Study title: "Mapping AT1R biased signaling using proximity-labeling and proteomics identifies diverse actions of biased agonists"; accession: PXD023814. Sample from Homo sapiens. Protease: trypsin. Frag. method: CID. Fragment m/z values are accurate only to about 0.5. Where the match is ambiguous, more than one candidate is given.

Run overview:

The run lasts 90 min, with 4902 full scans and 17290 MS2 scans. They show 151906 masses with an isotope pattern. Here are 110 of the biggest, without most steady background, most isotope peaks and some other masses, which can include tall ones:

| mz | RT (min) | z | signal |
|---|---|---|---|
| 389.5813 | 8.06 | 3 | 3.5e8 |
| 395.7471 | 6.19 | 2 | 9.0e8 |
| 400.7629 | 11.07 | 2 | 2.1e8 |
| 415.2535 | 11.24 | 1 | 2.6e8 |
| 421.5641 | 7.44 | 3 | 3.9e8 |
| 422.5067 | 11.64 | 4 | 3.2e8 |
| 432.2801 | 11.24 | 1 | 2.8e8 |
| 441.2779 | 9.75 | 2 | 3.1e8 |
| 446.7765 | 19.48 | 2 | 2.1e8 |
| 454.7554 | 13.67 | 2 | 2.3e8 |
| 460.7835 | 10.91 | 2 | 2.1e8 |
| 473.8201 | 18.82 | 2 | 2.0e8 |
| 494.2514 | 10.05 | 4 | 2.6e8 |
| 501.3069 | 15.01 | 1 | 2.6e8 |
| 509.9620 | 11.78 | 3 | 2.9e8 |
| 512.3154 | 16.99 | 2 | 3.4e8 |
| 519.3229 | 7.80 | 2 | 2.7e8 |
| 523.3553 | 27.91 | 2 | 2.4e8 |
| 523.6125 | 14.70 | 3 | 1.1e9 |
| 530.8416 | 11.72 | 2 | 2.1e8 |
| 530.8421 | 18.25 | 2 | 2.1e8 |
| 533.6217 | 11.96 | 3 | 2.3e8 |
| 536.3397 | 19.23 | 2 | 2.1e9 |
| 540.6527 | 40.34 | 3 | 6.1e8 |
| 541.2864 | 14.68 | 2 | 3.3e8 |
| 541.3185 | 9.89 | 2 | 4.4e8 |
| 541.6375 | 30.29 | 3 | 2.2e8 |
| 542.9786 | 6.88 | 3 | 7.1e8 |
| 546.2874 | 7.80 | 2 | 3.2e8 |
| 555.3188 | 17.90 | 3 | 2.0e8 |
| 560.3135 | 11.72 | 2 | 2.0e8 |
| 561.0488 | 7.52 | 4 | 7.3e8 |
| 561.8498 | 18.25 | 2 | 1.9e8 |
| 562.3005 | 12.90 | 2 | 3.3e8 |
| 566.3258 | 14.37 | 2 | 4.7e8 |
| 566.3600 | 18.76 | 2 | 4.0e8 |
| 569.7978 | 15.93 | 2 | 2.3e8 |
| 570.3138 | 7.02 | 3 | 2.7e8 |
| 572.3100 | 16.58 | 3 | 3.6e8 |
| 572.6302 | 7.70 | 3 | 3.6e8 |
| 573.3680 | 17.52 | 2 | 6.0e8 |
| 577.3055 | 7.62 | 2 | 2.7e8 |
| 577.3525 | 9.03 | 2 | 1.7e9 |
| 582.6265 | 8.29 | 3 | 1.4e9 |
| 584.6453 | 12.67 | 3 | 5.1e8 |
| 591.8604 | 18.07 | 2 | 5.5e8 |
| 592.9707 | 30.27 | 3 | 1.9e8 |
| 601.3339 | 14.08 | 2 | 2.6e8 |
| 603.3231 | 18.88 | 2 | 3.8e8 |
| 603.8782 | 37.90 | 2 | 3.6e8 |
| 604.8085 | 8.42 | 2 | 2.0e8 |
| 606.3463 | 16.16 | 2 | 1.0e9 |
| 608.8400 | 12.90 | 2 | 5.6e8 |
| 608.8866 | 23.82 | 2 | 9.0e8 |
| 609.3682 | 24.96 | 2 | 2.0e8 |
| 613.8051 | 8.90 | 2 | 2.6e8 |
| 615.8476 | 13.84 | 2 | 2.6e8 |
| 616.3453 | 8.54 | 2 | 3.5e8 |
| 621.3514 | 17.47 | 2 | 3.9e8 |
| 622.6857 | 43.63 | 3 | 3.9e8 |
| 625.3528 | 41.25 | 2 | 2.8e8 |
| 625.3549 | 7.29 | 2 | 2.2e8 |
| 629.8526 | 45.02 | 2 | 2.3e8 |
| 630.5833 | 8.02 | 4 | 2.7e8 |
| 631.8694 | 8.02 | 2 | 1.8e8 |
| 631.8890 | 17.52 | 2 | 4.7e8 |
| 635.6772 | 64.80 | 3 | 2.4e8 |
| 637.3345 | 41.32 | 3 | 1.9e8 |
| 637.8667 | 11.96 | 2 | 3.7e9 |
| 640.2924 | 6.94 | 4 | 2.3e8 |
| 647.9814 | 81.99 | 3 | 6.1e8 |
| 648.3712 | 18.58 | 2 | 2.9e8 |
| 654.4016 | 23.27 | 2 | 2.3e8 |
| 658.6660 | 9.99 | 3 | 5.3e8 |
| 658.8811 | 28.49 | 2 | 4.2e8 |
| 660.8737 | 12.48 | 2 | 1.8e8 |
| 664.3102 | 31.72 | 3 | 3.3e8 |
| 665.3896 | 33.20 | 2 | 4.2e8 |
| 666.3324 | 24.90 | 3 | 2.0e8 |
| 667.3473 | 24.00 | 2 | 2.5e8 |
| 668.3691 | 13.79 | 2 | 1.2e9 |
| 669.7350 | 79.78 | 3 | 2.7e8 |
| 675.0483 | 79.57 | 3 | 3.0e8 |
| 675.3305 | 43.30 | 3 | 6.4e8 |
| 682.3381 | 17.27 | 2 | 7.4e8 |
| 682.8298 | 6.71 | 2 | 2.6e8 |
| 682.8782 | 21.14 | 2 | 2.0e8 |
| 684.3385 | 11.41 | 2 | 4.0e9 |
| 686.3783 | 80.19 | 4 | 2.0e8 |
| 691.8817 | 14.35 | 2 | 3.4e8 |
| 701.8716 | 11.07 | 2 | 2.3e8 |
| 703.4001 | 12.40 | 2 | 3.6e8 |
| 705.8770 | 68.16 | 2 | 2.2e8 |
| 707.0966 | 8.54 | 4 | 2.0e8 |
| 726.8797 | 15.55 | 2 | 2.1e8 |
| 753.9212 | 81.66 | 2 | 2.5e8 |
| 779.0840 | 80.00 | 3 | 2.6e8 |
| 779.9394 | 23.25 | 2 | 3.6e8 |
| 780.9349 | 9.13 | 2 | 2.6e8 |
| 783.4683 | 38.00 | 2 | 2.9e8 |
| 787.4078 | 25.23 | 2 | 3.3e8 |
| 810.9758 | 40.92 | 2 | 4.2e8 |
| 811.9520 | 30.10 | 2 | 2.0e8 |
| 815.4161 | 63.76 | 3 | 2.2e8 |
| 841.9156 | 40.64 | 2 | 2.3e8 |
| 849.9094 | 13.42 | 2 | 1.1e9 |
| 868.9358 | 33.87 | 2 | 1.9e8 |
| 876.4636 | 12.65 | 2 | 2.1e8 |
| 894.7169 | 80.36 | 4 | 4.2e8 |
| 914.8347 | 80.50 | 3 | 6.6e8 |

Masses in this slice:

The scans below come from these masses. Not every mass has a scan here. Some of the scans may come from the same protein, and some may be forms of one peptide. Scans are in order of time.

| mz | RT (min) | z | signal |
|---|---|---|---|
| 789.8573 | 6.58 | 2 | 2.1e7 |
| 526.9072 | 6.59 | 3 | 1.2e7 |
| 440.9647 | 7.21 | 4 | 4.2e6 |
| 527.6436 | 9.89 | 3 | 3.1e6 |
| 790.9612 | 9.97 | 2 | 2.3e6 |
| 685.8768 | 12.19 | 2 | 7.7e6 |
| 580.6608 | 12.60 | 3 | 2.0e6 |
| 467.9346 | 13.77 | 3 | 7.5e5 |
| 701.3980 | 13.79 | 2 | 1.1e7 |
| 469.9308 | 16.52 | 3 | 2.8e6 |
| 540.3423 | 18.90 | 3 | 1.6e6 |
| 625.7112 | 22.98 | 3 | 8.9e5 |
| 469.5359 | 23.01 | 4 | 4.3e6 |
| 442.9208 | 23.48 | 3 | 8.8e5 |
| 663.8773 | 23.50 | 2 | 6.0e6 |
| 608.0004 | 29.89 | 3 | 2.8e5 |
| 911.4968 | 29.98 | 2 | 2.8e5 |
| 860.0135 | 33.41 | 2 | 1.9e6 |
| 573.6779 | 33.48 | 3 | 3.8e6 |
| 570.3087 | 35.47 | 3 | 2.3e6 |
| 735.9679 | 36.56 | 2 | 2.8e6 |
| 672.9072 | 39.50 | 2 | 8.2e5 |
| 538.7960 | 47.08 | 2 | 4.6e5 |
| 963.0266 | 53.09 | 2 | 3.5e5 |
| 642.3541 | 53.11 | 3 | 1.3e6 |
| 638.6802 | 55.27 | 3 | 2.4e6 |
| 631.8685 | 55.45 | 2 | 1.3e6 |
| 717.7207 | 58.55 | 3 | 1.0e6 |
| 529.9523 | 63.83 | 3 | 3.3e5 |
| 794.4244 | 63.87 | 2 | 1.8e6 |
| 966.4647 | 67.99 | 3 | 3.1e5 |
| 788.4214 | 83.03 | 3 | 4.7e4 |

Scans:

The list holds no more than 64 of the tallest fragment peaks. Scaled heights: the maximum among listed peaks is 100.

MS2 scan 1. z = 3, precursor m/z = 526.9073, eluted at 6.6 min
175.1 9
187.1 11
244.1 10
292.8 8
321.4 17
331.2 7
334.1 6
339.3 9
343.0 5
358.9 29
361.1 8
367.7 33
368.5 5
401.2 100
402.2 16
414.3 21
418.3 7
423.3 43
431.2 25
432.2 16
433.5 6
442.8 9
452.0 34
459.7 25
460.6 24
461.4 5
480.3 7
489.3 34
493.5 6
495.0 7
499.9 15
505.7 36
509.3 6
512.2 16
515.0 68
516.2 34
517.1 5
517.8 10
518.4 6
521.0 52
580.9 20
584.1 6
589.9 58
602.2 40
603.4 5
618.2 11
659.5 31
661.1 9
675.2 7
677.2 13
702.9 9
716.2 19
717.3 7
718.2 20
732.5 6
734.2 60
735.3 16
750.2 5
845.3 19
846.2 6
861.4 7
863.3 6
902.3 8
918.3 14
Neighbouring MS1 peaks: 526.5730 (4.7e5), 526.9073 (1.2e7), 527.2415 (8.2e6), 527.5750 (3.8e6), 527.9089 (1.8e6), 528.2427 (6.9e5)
Candidates, best first: {"(tmt)-MGPSGGEGM(ox)EPER": "very strong, 99%"}
Protein: LIM and SH3 domain protein 1 (LASP1, Q14847)
Explained peaks: 175.1 (y_1+), 339.3 (y_5++), 361.1 (b_1+), 367.7 (y_6++), 401.2 (y_3+), 402.2 (y_3+ iso1), 414.3 (b_7-H2O++), 418.3 (b_2+), 423.3 (b_7++), 442.8 (b_8-H2O++), 452.0 (b_8++), 480.3 (y_9-H2O++), 489.3 (y_9++), 512.2 (y_4-H2O+), 516.2 (b_9-H2O++), 521.0 (precursor-H2O+++), 580.9 (b_10-H2O++), 584.1 (b_4-H2O+), 589.9 (b_10++), 602.2 (b_4+), 603.4 (b_4+ iso1), 677.2 (y_5+), 702.9 (b_12++), 716.2 (b_6+), 734.2 (y_6+), 735.3 (y_6+ iso1), 845.3 (b_7+), 863.3 (y_7+), 902.3 (b_8+ or y_8-H2O+)

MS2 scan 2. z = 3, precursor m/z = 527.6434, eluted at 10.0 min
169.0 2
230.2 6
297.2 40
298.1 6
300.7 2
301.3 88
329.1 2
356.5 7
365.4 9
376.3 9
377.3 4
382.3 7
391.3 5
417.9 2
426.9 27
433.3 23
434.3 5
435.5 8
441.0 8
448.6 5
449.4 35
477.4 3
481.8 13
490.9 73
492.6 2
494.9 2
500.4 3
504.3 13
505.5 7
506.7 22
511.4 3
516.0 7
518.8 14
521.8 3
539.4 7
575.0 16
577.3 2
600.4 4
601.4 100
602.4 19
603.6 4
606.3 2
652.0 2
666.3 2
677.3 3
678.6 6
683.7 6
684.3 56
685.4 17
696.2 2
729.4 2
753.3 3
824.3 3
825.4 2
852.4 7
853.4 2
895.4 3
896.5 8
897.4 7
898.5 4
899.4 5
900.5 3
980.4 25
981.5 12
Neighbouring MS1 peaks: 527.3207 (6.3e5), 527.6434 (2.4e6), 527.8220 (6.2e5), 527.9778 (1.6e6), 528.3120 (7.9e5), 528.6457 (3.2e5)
Candidates, best first: {"(tmt)-VGGGPSPAQPAGK(tmt)": "very strong, 99%"}
Protein: Angiomotin-like protein 1 (AMOTL1, Q8IY63)
Explained peaks: 301.3 (y_4++ or a_1+), 329.1 (b_1+), 365.4 (y_5++), 376.3 (y_1+), 391.3 (b_7++), 426.9 (b_8++), 433.3 (y_2+), 434.3 (y_2+ iso1), 449.4 (y_7++), 481.8 (b_9-H2O++), 490.9 (b_9++), 504.3 (y_3+), 539.4 (b_10++), 575.0 (b_11++), 601.4 (y_4+), 602.4 (y_4+ iso1), 666.3 (b_6-H2O+), 684.3 (b_6+), 685.4 (b_6+ iso1), 729.4 (y_5+), 852.4 (b_8+), 853.4 (b_8+ iso1), 980.4 (b_9+), 981.5 (b_9+ iso1)

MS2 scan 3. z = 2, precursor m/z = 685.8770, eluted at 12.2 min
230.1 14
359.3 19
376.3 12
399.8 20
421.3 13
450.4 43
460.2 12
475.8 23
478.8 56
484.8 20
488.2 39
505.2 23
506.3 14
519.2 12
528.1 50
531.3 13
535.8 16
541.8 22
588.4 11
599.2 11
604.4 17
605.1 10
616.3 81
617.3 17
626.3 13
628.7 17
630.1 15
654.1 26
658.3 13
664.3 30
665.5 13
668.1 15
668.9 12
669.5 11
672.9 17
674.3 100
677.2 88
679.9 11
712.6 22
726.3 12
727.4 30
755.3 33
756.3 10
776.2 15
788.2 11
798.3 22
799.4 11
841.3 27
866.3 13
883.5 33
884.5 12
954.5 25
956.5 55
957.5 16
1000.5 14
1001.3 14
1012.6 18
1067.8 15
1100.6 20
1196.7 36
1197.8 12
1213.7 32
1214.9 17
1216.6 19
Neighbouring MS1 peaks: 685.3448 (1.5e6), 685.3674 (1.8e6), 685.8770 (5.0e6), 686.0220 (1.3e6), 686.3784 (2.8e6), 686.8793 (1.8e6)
Candidates, best first: {"(tmt)-EEQPQLLER": "very strong, 99%"}
Protein: Glutamate-rich protein 5 (ERICH5, Q6P6B1)
Explained peaks: 359.3 (b_1+), 460.2 (a_2+), 488.2 (b_2+), 588.4 (a_3+), 599.2 (b_3-NH3+), 616.3 (b_3+), 617.3 (b_3+ iso1), 658.3 (y_5+), 677.2 (precursor-H2O++), 755.3 (y_6+), 756.3 (y_6+ iso1), 841.3 (b_5+), 883.5 (y_7+), 884.5 (y_7+ iso1), 954.5 (b_6+), 1012.6 (y_8+), 1196.7 (b_8+), 1197.8 (b_8+ iso1)

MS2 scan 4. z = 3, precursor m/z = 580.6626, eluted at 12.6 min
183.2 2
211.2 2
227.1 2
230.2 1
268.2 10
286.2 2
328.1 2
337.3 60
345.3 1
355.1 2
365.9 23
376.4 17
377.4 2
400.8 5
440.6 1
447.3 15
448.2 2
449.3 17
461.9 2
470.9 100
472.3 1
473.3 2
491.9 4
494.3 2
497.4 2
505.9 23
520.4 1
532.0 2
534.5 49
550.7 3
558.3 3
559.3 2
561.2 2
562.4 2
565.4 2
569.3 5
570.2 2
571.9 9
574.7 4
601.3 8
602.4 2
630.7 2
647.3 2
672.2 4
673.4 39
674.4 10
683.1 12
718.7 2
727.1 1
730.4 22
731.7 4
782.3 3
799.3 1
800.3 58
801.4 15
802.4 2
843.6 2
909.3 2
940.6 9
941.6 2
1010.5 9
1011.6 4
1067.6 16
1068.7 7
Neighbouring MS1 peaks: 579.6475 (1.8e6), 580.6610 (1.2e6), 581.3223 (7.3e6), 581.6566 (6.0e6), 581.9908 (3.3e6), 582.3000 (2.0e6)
Candidates, best first: {"(tmt)-GNAEAQPLGPEAK(tmt)": "very strong, 99%"}
Protein: Glutamate-rich protein 5 (ERICH5, Q6P6B1)
Explained peaks: 337.3 (y_4++), 365.9 (y_5++), 376.4 (y_1+), 377.4 (y_1+ iso1), 400.8 (b_6++), 447.3 (y_2+), 448.2 (y_2+ iso1), 449.3 (b_7++), 461.9 (y_7-H2O++), 470.9 (y_7++), 472.3 (b_3+), 505.9 (b_8++), 534.5 (b_9++), 558.3 (y_3-H2O+), 601.3 (b_4+), 602.4 (b_4+ iso1), 647.3 (b_11++), 672.2 (b_5+), 673.4 (y_4+), 674.4 (y_4+ iso1), 683.1 (b_12++), 730.4 (y_5+), 782.3 (b_6-H2O+), 800.3 (b_6+), 801.4 (b_6+ iso1), 940.6 (y_7+), 941.6 (y_7+ iso1), 1010.5 (b_8+), 1011.6 (b_8+ iso1), 1067.6 (b_9+)

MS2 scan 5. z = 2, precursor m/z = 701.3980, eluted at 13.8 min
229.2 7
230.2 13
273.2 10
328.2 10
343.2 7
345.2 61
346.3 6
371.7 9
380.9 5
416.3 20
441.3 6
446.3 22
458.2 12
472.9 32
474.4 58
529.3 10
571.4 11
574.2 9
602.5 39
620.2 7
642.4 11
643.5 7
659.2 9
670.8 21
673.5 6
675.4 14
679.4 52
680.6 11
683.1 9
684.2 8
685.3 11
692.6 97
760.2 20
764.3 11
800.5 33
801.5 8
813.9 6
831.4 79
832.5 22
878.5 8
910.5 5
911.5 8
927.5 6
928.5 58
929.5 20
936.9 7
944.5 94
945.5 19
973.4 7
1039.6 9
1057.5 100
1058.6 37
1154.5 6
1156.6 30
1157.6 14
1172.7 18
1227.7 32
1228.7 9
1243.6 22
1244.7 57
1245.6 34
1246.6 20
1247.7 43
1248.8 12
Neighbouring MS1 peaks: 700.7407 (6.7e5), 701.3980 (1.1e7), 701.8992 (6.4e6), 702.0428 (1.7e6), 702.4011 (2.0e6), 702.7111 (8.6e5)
Candidates, best first: {"(tmt)-DEQTGAIIVAR": "very strong, 99%"}
Protein: MAGUK p55 subfamily member 7 (MPP7, Q5T2T1)
Explained peaks: 229.2 (y_2-NH3+), 328.2 (y_3-NH3+), 345.2 (y_3+), 441.3 (y_4-NH3+), 446.3 (a_2+), 458.2 (y_4+), 474.4 (b_2+), 529.3 (y_10++), 571.4 (y_5+), 574.2 (a_3+), 642.4 (y_6+), 685.3 (b_4-H2O+), 692.6 (precursor-H2O++), 800.5 (y_8+), 801.5 (y_8+ iso1), 831.4 (b_6+), 832.5 (b_6+ iso1), 910.5 (y_9-H2O+), 911.5 (y_9-NH3+), 927.5 (b_7-NH3+), 928.5 (y_9+), 929.5 (y_9+ iso1), 944.5 (b_7+), 945.5 (b_7+ iso1), 1039.6 (b_8-H2O+ or y_10-H2O+), 1057.5 (y_10+), 1058.6 (y_10+ iso1), 1156.6 (b_9+), 1157.6 (b_9+ iso1), 1227.7 (b_10+), 1228.7 (b_10+ iso1)

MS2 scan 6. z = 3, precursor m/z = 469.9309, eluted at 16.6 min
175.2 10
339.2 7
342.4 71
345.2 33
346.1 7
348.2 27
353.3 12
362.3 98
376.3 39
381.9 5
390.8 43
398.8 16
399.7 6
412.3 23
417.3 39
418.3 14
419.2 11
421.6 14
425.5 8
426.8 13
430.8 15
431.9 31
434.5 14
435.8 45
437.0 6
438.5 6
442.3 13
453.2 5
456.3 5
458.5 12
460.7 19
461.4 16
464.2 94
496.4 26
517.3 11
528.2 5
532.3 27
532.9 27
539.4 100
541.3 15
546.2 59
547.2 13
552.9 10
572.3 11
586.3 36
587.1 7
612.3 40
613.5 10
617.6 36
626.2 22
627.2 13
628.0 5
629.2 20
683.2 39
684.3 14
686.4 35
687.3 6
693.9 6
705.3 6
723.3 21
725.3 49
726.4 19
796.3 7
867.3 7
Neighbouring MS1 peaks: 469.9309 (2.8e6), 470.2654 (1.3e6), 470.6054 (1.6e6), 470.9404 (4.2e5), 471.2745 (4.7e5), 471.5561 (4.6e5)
Candidates, best first: {"(tmt)-DPVALHELER": "very strong, 99%"}
Protein: Calmodulin-regulated spectrin-associated protein 1 (CAMSAP1, Q5T5Y3)
Explained peaks: 175.2 (y_1+), 342.4 (y_5++), 345.2 (b_1+), 398.8 (y_6++), 417.3 (y_3+), 418.3 (y_3+ iso1), 431.9 (b_6++), 434.5 (y_7++), 442.3 (b_2+), 464.2 (precursor-H2O+++), 496.4 (b_7++), 528.2 (y_4-H2O+), 532.3 (y_9++), 541.3 (b_3+), 546.2 (y_4+), 547.2 (y_4+ iso1), 552.9 (b_8++), 612.3 (b_4+), 613.5 (b_4+ iso1), 617.6 (b_9++), 683.2 (y_5+), 684.3 (y_5+ iso1), 725.3 (b_5+), 726.4 (b_5+ iso1), 796.3 (y_6+), 867.3 (y_7+)

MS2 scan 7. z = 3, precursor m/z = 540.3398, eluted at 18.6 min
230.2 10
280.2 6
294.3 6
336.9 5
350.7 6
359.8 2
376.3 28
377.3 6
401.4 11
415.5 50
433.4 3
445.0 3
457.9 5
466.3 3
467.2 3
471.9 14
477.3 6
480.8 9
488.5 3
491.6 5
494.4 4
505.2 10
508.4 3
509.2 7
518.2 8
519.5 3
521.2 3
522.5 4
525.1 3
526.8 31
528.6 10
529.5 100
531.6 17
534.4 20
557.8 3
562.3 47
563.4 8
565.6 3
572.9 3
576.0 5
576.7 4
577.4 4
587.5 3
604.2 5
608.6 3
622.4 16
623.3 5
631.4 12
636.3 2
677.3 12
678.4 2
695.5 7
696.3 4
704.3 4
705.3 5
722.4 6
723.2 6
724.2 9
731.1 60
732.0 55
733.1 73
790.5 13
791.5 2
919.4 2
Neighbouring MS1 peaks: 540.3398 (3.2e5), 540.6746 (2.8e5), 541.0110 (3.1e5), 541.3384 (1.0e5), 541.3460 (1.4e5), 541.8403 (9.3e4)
Candidates, best first: {"(tmt)-K(tmt)LELDGEK(tmt)": "very strong, 99%"}
Protein: Beta-adducin (ADD2, P35612)
Explained peaks: 376.3 (y_1+), 377.3 (y_1+ iso1), 415.5 (b_3++), 471.9 (b_4++), 505.2 (y_2+), 529.5 (b_5++), 534.4 (precursor-H2O+++), 557.8 (b_6++), 562.3 (y_3+), 563.4 (y_3+ iso1), 587.5 (b_1+), 622.4 (b_7++), 677.3 (y_4+), 678.4 (y_4+ iso1), 790.5 (y_5+), 791.5 (y_5+ iso1), 919.4 (y_6+)

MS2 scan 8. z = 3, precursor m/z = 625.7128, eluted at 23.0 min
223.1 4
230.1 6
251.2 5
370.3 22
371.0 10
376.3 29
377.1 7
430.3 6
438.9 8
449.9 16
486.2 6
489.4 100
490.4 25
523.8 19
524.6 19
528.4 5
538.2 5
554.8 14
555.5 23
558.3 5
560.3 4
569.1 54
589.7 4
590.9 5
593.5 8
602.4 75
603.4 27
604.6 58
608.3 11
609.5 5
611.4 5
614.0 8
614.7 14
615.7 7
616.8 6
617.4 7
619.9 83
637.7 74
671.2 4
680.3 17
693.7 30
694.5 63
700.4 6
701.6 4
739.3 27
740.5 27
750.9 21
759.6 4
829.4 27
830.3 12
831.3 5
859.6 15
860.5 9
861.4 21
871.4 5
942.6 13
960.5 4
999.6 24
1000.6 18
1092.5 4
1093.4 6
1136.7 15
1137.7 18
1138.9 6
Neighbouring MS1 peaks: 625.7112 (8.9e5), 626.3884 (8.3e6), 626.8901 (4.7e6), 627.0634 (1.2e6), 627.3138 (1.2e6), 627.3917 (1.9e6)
Candidates, best first: {"(tmt)-QQTIELGHHILK(tmt)": "very strong, 99%"}
Protein: Protein TANC2 (TANC2, Q9HCD6)
Explained peaks: 370.3 (y_4++), 376.3 (y_1+), 438.9 (y_5++), 486.2 (b_2+), 489.4 (y_2+), 490.4 (y_2+ iso1), 523.8 (y_7++), 569.1 (b_8++), 602.4 (y_3+), 603.4 (y_3+ iso1), 619.9 (precursor-H2O+++), 637.7 (b_9++), 693.7 (b_10++), 700.4 (b_4+), 759.6 (y_11++), 829.4 (b_5+), 830.3 (b_5+ iso1), 859.6 (y_5-NH3+), 860.5 (y_5-NH3+ iso1), 942.6 (b_6+), 999.6 (b_7+), 1000.6 (b_7+ iso1), 1136.7 (b_8+)

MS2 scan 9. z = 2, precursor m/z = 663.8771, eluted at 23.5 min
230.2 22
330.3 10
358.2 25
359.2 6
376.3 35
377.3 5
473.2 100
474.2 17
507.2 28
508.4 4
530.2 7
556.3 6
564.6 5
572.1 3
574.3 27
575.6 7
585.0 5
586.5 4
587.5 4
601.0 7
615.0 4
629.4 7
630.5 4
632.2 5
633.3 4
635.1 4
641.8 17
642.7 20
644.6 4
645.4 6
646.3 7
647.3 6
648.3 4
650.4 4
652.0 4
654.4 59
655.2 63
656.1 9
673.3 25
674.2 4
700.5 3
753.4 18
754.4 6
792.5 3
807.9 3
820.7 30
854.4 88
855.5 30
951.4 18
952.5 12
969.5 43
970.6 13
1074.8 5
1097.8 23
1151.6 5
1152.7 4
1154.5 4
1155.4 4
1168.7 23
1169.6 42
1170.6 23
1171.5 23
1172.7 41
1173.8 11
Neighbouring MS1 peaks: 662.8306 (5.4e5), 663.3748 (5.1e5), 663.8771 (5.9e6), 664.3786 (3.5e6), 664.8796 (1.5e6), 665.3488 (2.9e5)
Candidates, best first: {"(tmt)-QDTVFMK(tmt)": "very strong, 99%"}
Protein: Protein EFR3 homolog B (EFR3B, Q9Y2G0)
Explained peaks: 330.3 (a_1+), 358.2 (b_1+), 376.3 (y_1+), 473.2 (b_2+), 474.2 (b_2+ iso1), 507.2 (y_2+), 508.4 (y_2+ iso1), 556.3 (b_3-H2O+), 574.3 (b_3+), 645.4 (a_4+), 654.4 (y_3+), 673.3 (b_4+), 674.2 (b_4+ iso1), 753.4 (y_4+), 754.4 (y_4+ iso1), 792.5 (a_5+), 854.4 (y_5+), 855.5 (y_5+ iso1), 951.4 (b_6+), 969.5 (y_6+), 970.6 (y_6+ iso1)

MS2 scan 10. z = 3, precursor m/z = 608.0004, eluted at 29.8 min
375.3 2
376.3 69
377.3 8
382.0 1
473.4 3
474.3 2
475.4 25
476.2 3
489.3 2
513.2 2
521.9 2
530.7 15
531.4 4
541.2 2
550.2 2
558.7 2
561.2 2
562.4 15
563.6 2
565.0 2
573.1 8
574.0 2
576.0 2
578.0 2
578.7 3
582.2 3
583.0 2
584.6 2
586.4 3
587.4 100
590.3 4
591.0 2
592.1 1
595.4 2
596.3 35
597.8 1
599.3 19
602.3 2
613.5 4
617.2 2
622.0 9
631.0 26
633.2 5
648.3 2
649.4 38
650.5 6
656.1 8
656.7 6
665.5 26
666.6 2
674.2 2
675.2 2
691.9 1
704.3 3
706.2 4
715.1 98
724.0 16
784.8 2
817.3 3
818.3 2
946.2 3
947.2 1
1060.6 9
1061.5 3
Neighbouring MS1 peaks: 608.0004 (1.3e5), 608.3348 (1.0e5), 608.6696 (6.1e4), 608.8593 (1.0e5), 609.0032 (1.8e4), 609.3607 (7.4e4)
Candidates, best first: {"(tmt)-EEESLENISSVK(tmt)": "very strong, 99%"}
Protein: Rab3 GTPase-activating protein catalytic subunit (RAB3GAP1, Q15042)
Explained peaks: 376.3 (y_1+), 377.3 (y_1+ iso1), 475.4 (y_2+), 476.2 (y_2+ iso1), 530.7 (b_7++), 562.4 (y_3+), 563.6 (y_3+ iso1), 587.4 (b_8++), 599.3 (b_3-H2O+), 622.0 (b_9-H2O++), 631.0 (b_9++), 649.4 (y_4+), 650.5 (y_4+ iso1), 665.5 (b_10-H2O++), 704.3 (b_4+), 715.1 (b_11-H2O++), 724.0 (b_11++), 817.3 (b_5+), 818.3 (b_5+ iso1), 1060.6 (b_7+), 1061.5 (b_7+ iso1)

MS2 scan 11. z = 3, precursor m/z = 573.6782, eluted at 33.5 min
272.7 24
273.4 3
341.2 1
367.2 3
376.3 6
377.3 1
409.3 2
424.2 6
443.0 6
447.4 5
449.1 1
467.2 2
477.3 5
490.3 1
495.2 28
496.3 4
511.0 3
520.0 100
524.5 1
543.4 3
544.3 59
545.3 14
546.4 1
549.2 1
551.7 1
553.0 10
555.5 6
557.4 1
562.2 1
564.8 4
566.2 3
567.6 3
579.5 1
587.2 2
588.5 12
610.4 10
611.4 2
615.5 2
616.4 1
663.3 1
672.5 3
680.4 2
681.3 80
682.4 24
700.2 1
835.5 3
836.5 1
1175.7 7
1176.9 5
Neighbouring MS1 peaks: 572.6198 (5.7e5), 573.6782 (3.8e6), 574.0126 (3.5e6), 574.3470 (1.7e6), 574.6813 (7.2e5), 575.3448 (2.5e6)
Candidates, best first: {"(tmt)-GPLIAPGPDGAPAK(tmt)": "very strong, 99%"}
Protein: Sodium- and chloride-dependent creatine transporter 1 (SLC6A8, P48029)
Explained peaks: 272.7 (y_3++), 376.3 (y_1+), 377.3 (y_1+ iso1), 443.0 (y_7++), 447.4 (y_2+), 520.0 (y_9++), 544.3 (y_3+), 545.3 (y_3+ iso1), 553.0 (b_10++), 555.5 (y_10++), 567.6 (precursor-H2O+++), 588.5 (b_11++), 610.4 (b_4+), 611.4 (b_4+ iso1), 615.5 (y_4+), 616.4 (y_4+ iso1), 681.3 (b_5+), 682.4 (b_5+ iso1), 835.5 (b_7+), 836.5 (b_7+ iso1), 1175.7 (b_11+)

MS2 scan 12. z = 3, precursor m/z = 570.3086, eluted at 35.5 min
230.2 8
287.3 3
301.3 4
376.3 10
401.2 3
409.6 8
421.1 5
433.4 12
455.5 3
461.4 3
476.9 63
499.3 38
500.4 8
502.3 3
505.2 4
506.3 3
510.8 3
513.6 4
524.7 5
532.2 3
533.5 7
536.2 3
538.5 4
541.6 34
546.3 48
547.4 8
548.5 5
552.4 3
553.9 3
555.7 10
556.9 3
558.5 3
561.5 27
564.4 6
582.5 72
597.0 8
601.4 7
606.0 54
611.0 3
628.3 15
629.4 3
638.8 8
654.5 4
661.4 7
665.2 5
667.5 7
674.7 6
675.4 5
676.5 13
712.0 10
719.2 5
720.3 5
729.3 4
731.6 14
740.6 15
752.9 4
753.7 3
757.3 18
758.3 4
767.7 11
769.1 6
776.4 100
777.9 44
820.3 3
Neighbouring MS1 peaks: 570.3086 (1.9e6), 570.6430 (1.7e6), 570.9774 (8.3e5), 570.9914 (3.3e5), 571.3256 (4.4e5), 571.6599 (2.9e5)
Candidates, best first: unidentified

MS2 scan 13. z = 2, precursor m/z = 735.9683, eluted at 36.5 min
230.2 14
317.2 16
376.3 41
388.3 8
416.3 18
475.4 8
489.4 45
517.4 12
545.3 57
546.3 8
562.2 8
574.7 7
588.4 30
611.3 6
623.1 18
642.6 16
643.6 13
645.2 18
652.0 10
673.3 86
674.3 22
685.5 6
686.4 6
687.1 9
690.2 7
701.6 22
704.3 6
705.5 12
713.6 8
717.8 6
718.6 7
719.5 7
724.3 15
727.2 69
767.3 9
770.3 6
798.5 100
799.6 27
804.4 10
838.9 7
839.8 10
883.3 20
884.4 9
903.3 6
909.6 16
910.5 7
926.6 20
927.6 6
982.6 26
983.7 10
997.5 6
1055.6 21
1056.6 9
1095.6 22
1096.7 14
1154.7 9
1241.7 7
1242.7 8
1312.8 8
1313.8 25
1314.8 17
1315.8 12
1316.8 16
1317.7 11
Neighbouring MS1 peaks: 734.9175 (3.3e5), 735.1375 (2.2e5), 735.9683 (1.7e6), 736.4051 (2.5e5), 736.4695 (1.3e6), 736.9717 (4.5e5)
Candidates, best first: {"(tmt)-SVEQPIVLK(tmt)": "very strong, 99%"}
Protein: Ras GTPase-activating protein 3 (RASA3, Q14644)
Explained peaks: 317.2 (b_1+), 376.3 (y_1+), 388.3 (a_2+), 416.3 (b_2+), 489.4 (y_2+), 517.4 (a_3+), 545.3 (b_3+), 546.3 (b_3+ iso1), 588.4 (y_3+), 673.3 (b_4+), 674.3 (b_4+ iso1), 701.6 (y_4+), 727.2 (precursor-H2O++), 770.3 (b_5+), 798.5 (y_5+), 799.6 (y_5+ iso1), 883.3 (b_6+), 884.4 (b_6+ iso1), 909.6 (y_6-NH3+), 910.5 (y_6-NH3+ iso1), 926.6 (y_6+), 927.6 (y_6+ iso1), 982.6 (b_7+), 983.7 (b_7+ iso1), 1055.6 (y_7+), 1056.6 (y_7+ iso1), 1095.6 (b_8+), 1096.7 (b_8+ iso1), 1154.7 (y_8+)

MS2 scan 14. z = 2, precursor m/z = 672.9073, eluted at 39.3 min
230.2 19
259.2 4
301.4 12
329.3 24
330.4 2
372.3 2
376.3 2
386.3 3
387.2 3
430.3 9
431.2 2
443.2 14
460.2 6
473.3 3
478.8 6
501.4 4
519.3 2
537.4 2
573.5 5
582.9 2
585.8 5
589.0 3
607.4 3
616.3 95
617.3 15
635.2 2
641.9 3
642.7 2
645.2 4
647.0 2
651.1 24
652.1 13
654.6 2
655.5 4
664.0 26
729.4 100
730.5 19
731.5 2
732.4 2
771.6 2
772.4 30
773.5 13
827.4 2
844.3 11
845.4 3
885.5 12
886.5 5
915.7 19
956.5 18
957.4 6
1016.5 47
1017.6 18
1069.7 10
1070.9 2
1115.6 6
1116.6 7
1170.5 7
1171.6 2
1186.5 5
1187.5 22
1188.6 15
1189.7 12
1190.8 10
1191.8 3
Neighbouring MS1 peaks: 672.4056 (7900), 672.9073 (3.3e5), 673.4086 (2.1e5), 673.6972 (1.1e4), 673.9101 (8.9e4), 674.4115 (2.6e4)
Candidates, best first: {"(tmt)-VTADGVIALTR": "very strong, 99%"}
Protein: Tetratricopeptide repeat protein 28 (TTC28, Q96AY4)
Explained peaks: 259.2 (y_2-NH3+), 329.3 (b_1+), 430.3 (b_2+), 431.2 (b_2+ iso1), 443.2 (y_4-NH3+), 460.2 (y_4+), 473.3 (a_3+), 501.4 (b_3+), 616.3 (b_4+), 617.3 (b_4+ iso1), 664.0 (precursor-H2O++), 729.4 (y_7+), 730.5 (y_7+ iso1), 772.4 (b_6+), 773.5 (b_6+ iso1), 827.4 (y_8-NH3+), 885.5 (b_7+), 886.5 (b_7+ iso1), 915.7 (y_9+), 956.5 (b_8+), 957.4 (b_8+ iso1), 1016.5 (y_10+), 1017.6 (y_10+ iso1), 1069.7 (b_9+), 1070.9 (b_9+ iso1), 1170.5 (b_10+), 1171.6 (b_10+ iso1)

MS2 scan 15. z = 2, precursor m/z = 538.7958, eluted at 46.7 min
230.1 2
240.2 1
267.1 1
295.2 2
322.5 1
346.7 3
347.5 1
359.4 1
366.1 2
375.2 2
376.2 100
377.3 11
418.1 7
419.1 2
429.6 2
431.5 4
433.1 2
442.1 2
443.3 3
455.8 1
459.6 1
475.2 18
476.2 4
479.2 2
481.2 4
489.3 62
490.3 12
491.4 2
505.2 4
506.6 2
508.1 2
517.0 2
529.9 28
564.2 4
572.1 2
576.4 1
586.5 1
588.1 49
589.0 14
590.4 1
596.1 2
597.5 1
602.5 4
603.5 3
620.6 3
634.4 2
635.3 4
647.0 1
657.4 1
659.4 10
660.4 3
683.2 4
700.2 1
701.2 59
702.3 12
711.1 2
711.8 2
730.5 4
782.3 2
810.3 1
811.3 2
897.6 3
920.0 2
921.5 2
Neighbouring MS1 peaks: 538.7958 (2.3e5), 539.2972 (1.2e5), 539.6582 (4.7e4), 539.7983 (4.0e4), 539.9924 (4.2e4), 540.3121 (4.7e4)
Candidates, best first: {"(ac)-MEDGLIK(tmt)": "strong, 85%"}
Protein: Dihydropyrimidinase-related protein 2 (DPYSL2, Q16555) (or a close relative)
Explained peaks: 376.2 (y_1+), 377.3 (y_1+ iso1), 418.1 (b_3+), 419.1 (b_3+ iso1), 475.2 (b_4+), 476.2 (b_4+ iso1), 489.3 (y_2+), 490.3 (y_2+ iso1), 529.9 (precursor-H2O++), 588.1 (b_5+), 589.0 (b_5+ iso1), 602.5 (y_3+), 659.4 (y_4+), 660.4 (y_4+ iso1), 683.2 (b_6-H2O+), 701.2 (b_6+), 702.3 (b_6+ iso1)

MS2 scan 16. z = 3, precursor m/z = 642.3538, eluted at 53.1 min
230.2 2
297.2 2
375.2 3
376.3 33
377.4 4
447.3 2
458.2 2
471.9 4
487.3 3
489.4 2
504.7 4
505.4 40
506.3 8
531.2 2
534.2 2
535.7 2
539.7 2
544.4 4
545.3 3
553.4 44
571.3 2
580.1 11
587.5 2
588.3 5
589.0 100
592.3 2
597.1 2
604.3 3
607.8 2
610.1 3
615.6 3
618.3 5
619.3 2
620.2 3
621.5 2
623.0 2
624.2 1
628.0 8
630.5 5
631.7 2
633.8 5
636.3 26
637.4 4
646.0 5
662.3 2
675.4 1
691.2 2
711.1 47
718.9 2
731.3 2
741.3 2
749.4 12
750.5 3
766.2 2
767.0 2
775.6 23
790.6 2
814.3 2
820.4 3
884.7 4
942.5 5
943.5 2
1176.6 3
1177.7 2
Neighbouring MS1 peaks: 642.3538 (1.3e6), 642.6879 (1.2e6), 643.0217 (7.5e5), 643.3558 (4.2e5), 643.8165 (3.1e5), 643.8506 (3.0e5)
Candidates, best first: {"(tmt)-DLSTPAQYALMEK(tmt)": "very strong, 99%"}
Protein: Ras-related protein Rab-34 (RAB34, Q9BZG1)
Explained peaks: 375.2 (y_4++), 376.3 (y_1+), 377.4 (y_1+ iso1), 458.2 (b_2+), 471.9 (b_7++), 487.3 (y_2-H2O+), 505.4 (y_2+), 506.3 (y_2+ iso1), 553.4 (b_8++), 580.1 (b_9-H2O++), 589.0 (b_9++), 636.3 (y_3+), 637.4 (y_3+ iso1), 711.1 (b_11++), 749.4 (y_4+), 750.5 (y_4+ iso1), 775.6 (b_12++), 820.4 (y_5+), 942.5 (b_7+), 943.5 (b_7+ iso1), 1176.6 (b_9+), 1177.7 (b_9+ iso1)

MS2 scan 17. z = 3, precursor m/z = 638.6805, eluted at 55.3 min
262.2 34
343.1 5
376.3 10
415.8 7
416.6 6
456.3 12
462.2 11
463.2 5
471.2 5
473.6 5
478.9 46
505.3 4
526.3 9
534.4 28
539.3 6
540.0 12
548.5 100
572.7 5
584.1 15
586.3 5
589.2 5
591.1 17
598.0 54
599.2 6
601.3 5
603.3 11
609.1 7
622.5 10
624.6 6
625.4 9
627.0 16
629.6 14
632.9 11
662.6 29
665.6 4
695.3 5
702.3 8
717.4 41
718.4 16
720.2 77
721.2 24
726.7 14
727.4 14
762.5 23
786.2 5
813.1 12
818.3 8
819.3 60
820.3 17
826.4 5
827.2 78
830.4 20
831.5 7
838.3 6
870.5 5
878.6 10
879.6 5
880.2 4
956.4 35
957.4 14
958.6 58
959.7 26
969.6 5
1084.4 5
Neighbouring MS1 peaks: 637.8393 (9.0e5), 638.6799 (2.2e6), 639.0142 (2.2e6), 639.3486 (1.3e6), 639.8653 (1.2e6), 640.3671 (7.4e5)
Candidates, best first: {"(tmt)-LLFNLQHVEEAESR": "very strong, 99%"}
Protein: Protein EFR3 homolog B (EFR3B, Q9Y2G0)
Explained peaks: 262.2 (y_2+), 343.1 (b_1+), 456.3 (b_2+), 462.2 (y_4+), 478.9 (y_8++), 539.3 (b_7-H2O++), 548.5 (b_7++), 591.1 (y_5+), 598.0 (b_8++), 603.3 (b_3+), 632.9 (precursor-H2O+++), 662.6 (b_9++), 702.3 (y_6-H2O+), 717.4 (b_4+), 718.4 (b_4+ iso1), 720.2 (y_6+), 721.2 (y_6+ iso1), 726.7 (b_10++), 762.5 (b_11++), 818.3 (b_12-NH3++ or b_12-H2O++), 819.3 (y_7+), 820.3 (y_7+ iso1), 827.2 (b_12++), 830.4 (b_5+), 831.5 (b_5+ iso1), 870.5 (b_13++), 956.4 (y_8+), 957.4 (y_8+ iso1), 958.6 (b_6+), 959.7 (b_6+ iso1), 1084.4 (y_9+)

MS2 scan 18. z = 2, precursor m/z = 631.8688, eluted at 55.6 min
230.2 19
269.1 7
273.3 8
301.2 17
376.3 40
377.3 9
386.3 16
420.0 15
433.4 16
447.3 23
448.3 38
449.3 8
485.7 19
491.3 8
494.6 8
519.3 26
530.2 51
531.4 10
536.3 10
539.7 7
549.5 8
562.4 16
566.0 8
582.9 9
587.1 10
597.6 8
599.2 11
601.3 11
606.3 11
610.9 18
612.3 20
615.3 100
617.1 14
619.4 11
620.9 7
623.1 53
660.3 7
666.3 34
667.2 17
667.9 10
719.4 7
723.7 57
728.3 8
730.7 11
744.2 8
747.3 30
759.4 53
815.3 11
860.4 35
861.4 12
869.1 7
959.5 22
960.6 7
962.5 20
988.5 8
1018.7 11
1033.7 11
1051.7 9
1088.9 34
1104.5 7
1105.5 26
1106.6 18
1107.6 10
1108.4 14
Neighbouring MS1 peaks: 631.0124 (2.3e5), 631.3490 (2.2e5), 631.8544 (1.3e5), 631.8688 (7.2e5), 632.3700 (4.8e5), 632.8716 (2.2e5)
Candidates, best first: {"(tmt)-AFADLLVER": "very strong, 99%"}
Protein: Tetratricopeptide repeat protein 28 (TTC28, Q96AY4)
Explained peaks: 273.3 (a_1+), 301.2 (b_1+), 448.3 (b_2+), 449.3 (b_2+ iso1), 491.3 (a_3+), 519.3 (b_3+), 623.1 (precursor-H2O++), 719.4 (a_5+), 747.3 (b_5+), 815.3 (y_7+), 860.4 (b_6+), 861.4 (b_6+ iso1), 959.5 (b_7+), 960.6 (b_7+ iso1), 962.5 (y_8+)

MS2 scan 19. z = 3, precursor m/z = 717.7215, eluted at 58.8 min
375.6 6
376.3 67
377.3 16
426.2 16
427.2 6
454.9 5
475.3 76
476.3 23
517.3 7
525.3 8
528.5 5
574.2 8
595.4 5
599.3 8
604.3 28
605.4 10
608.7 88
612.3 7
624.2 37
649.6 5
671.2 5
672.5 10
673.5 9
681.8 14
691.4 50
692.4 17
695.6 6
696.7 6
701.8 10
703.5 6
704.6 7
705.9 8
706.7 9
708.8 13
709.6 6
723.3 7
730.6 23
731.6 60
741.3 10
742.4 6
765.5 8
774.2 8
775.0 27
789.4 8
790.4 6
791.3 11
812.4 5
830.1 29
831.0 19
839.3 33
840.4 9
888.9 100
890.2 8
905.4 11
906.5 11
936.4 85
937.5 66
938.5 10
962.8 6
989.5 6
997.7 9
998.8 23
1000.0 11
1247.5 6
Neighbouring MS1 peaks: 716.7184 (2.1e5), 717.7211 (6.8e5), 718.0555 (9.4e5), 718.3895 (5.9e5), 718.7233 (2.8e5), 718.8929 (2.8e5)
Candidates, best first: {"(tmt)-TWSQGFPGGVDVSEVK(tmt)": "very strong, 99%"}
Protein: TOM1-like protein 1 (TOM1L1, O75674)
Explained peaks: 376.3 (y_1+), 377.3 (y_1+ iso1), 475.3 (y_2+), 476.3 (y_2+ iso1), 517.3 (b_2+), 574.2 (b_9++), 599.3 (y_10-H2O++), 604.3 (y_3+), 605.4 (y_3+ iso1), 608.7 (y_10++), 624.2 (b_10++), 672.5 (b_11-H2O++), 681.8 (y_11++ or b_11++), 691.4 (y_4+), 692.4 (y_4+ iso1), 701.8 (y_12-NH3++ or y_12-H2O++), 789.4 (b_5+), 830.1 (b_14-H2O++), 839.3 (b_14++), 888.9 (b_15++), 905.4 (y_6+), 936.4 (b_6+)

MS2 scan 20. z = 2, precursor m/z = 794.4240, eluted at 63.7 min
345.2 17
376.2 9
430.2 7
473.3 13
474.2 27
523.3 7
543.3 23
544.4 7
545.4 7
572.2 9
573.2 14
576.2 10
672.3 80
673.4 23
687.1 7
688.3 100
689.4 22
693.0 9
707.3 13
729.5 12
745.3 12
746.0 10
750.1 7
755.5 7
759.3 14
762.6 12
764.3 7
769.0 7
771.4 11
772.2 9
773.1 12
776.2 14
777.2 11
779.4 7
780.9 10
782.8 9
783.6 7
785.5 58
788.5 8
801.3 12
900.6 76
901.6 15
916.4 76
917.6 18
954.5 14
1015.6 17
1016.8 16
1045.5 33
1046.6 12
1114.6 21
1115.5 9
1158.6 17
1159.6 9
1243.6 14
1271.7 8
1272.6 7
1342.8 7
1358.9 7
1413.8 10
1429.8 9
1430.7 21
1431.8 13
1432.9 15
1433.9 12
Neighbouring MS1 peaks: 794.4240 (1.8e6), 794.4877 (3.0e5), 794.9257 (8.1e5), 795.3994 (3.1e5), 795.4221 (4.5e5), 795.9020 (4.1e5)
Candidates, best first: {"(tmt)-DEVDLDELLAAR": "very strong, 99%"}
Protein: DEP domain-containing protein 1B (DEPDC1B, Q8WUY9)
Explained peaks: 345.2 (b_1+), 430.2 (y_4+), 474.2 (b_2+), 543.3 (y_5+), 544.4 (y_5+ iso1), 545.4 (a_3+), 573.2 (b_3+), 672.3 (y_6+), 673.4 (y_6+ iso1), 688.3 (b_4+), 689.4 (b_4+ iso1), 785.5 (precursor-H2O++), 801.3 (b_5+), 900.6 (y_8+), 901.6 (y_8+ iso1), 916.4 (b_6+), 917.6 (b_6+ iso1), 1015.6 (y_9+), 1045.5 (b_7+), 1046.6 (b_7+ iso1), 1114.6 (y_10+), 1115.5 (y_10+ iso1), 1158.6 (b_8+), 1159.6 (b_8+ iso1), 1243.6 (y_11+), 1271.7 (b_9+), 1272.6 (b_9+ iso1), 1342.8 (b_10+), 1413.8 (b_11+)

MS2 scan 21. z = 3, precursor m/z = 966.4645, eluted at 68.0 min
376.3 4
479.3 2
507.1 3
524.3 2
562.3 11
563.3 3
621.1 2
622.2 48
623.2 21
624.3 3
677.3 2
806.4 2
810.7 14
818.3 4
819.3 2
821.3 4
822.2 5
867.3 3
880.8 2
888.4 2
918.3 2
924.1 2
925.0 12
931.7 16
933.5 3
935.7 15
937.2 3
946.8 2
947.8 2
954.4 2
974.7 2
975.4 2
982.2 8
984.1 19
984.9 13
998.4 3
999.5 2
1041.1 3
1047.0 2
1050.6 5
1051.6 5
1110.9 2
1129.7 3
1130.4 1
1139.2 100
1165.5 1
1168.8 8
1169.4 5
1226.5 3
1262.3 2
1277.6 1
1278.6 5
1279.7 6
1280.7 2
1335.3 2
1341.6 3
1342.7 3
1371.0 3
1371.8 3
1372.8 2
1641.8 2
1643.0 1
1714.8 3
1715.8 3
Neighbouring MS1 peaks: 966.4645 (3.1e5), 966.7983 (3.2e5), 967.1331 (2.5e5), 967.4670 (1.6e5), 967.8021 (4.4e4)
Candidates, best first: {"(tmt)-NYDPVLPPMPEDIDDEEDSVK(tmt) + a sodium ion in place of a proton (+21.982 Da) (site open)": "strong, 90%"}
Protein: MAGUK p55 subfamily member 7 (MPP7, Q5T2T1)
Explained peaks: 376.3 (y_1+), 507.1 (b_2+), 562.3 (y_3+), 563.3 (y_3+ iso1), 622.2 (b_3+), 623.2 (b_3+ iso1), 810.7 (b_12++), 818.3 (b_5+), 819.3 (b_5+ iso1), 821.3 (y_12++), 931.7 (b_6+), 935.7 (y_14++ or y_6+), 982.2 (b_15++), 984.1 (y_15++), 1050.6 (y_7+), 1129.7 (y_18-H2O++), 1168.8 (b_18++), 1278.6 (y_9+), 1714.8 (b_13-H2O+)

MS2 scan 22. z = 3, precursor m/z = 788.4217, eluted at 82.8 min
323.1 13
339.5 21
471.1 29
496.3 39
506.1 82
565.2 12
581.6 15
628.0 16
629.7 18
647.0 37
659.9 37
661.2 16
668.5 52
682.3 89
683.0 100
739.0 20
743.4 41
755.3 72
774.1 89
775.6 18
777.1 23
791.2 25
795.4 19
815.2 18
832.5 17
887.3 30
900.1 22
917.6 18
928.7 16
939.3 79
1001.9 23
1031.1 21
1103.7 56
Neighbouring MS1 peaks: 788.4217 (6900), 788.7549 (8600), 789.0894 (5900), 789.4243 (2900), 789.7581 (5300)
Candidates, best first: none found

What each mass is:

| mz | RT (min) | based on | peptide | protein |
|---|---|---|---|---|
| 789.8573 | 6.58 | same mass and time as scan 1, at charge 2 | (tmt)-MGPSGGEGM(ox)EPER | LASP1 |
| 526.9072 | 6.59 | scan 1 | (tmt)-MGPSGGEGM(ox)EPER | LASP1 |
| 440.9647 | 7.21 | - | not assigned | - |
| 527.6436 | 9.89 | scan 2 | (tmt)-VGGGPSPAQPAGK(tmt) | AMOTL1 |
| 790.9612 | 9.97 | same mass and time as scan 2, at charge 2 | (tmt)-VGGGPSPAQPAGK(tmt) | AMOTL1 |
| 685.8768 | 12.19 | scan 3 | (tmt)-EEQPQLLER | ERICH5 |
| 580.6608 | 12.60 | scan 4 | (tmt)-GNAEAQPLGPEAK(tmt) | ERICH5 |
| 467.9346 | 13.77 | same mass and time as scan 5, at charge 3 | (tmt)-DEQTGAIIVAR | MPP7 |
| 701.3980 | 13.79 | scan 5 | (tmt)-DEQTGAIIVAR | MPP7 |
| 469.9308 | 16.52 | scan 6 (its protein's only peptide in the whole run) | (tmt)-DPVALHELER | CAMSAP1 (rests on one peptide) |
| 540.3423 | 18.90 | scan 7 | (tmt)-K(tmt)LELDGEK(tmt) | ADD2 |
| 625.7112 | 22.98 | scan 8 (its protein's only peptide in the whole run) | (tmt)-QQTIELGHHILK(tmt) | TANC2 (rests on one peptide) |
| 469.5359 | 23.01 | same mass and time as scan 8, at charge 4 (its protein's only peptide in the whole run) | (tmt)-QQTIELGHHILK(tmt) | TANC2 (rests on one peptide) |
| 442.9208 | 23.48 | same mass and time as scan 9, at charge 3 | (tmt)-QDTVFMK(tmt) | EFR3B |
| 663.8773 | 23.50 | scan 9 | (tmt)-QDTVFMK(tmt) | EFR3B |
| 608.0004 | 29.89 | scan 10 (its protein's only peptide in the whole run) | (tmt)-EEESLENISSVK(tmt) | RAB3GAP1 (rests on one peptide) |
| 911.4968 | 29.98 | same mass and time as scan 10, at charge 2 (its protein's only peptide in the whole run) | (tmt)-EEESLENISSVK(tmt) | RAB3GAP1 (rests on one peptide) |
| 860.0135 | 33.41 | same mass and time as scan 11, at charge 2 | (tmt)-GPLIAPGPDGAPAK(tmt) | SLC6A8 |
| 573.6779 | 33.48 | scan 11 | (tmt)-GPLIAPGPDGAPAK(tmt) | SLC6A8 |
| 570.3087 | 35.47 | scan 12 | not assigned | - |
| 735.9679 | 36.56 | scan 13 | (tmt)-SVEQPIVLK(tmt) | RASA3 |
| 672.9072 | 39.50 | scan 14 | (tmt)-VTADGVIALTR | TTC28 |
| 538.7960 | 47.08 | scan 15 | (ac)-MEDGLIK(tmt) | DPYSL2 (or a close relative) |
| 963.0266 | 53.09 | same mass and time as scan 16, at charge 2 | (tmt)-DLSTPAQYALMEK(tmt) | RAB34 |
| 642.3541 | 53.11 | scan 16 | (tmt)-DLSTPAQYALMEK(tmt) | RAB34 |
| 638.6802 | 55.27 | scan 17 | (tmt)-LLFNLQHVEEAESR | EFR3B |
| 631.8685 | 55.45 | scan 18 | (tmt)-AFADLLVER | TTC28 |
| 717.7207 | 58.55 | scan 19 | (tmt)-TWSQGFPGGVDVSEVK(tmt) | TOM1L1 |
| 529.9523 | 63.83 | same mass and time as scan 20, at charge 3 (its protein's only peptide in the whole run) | (tmt)-DEVDLDELLAAR | DEPDC1B (rests on one peptide) |
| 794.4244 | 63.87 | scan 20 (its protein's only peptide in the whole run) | (tmt)-DEVDLDELLAAR | DEPDC1B (rests on one peptide) |
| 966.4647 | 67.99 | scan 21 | (tmt)-NYDPVLPPMPEDIDDEEDSVK(tmt) + a sodium ion in place of a proton (+21.982 Da) (site open) | MPP7 |
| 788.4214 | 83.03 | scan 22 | not assigned | - |

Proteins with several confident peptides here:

- Scans 3 and 4: 2 peptides of Glutamate-rich protein 5 (ERICH5, Q6P6B1). These scans cover residues 145-157 and 252-260 of its 374 residues.
- Scans 5 and 21: 2 peptides of MAGUK p55 subfamily member 7 (MPP7, Q5T2T1). These scans cover residues 118-138 and 156-166 of its 576 residues.
- Scans 9 and 17: 2 peptides of Protein EFR3 homolog B (EFR3B, Q9Y2G0). These scans cover residues 200-213 and 513-519 of its 817 residues.
- Scans 14 and 18: 2 peptides of Tetratricopeptide repeat protein 28 (TTC28, Q96AY4). These scans cover residues 1199-1207 and 1633-1643 of its 2481 residues.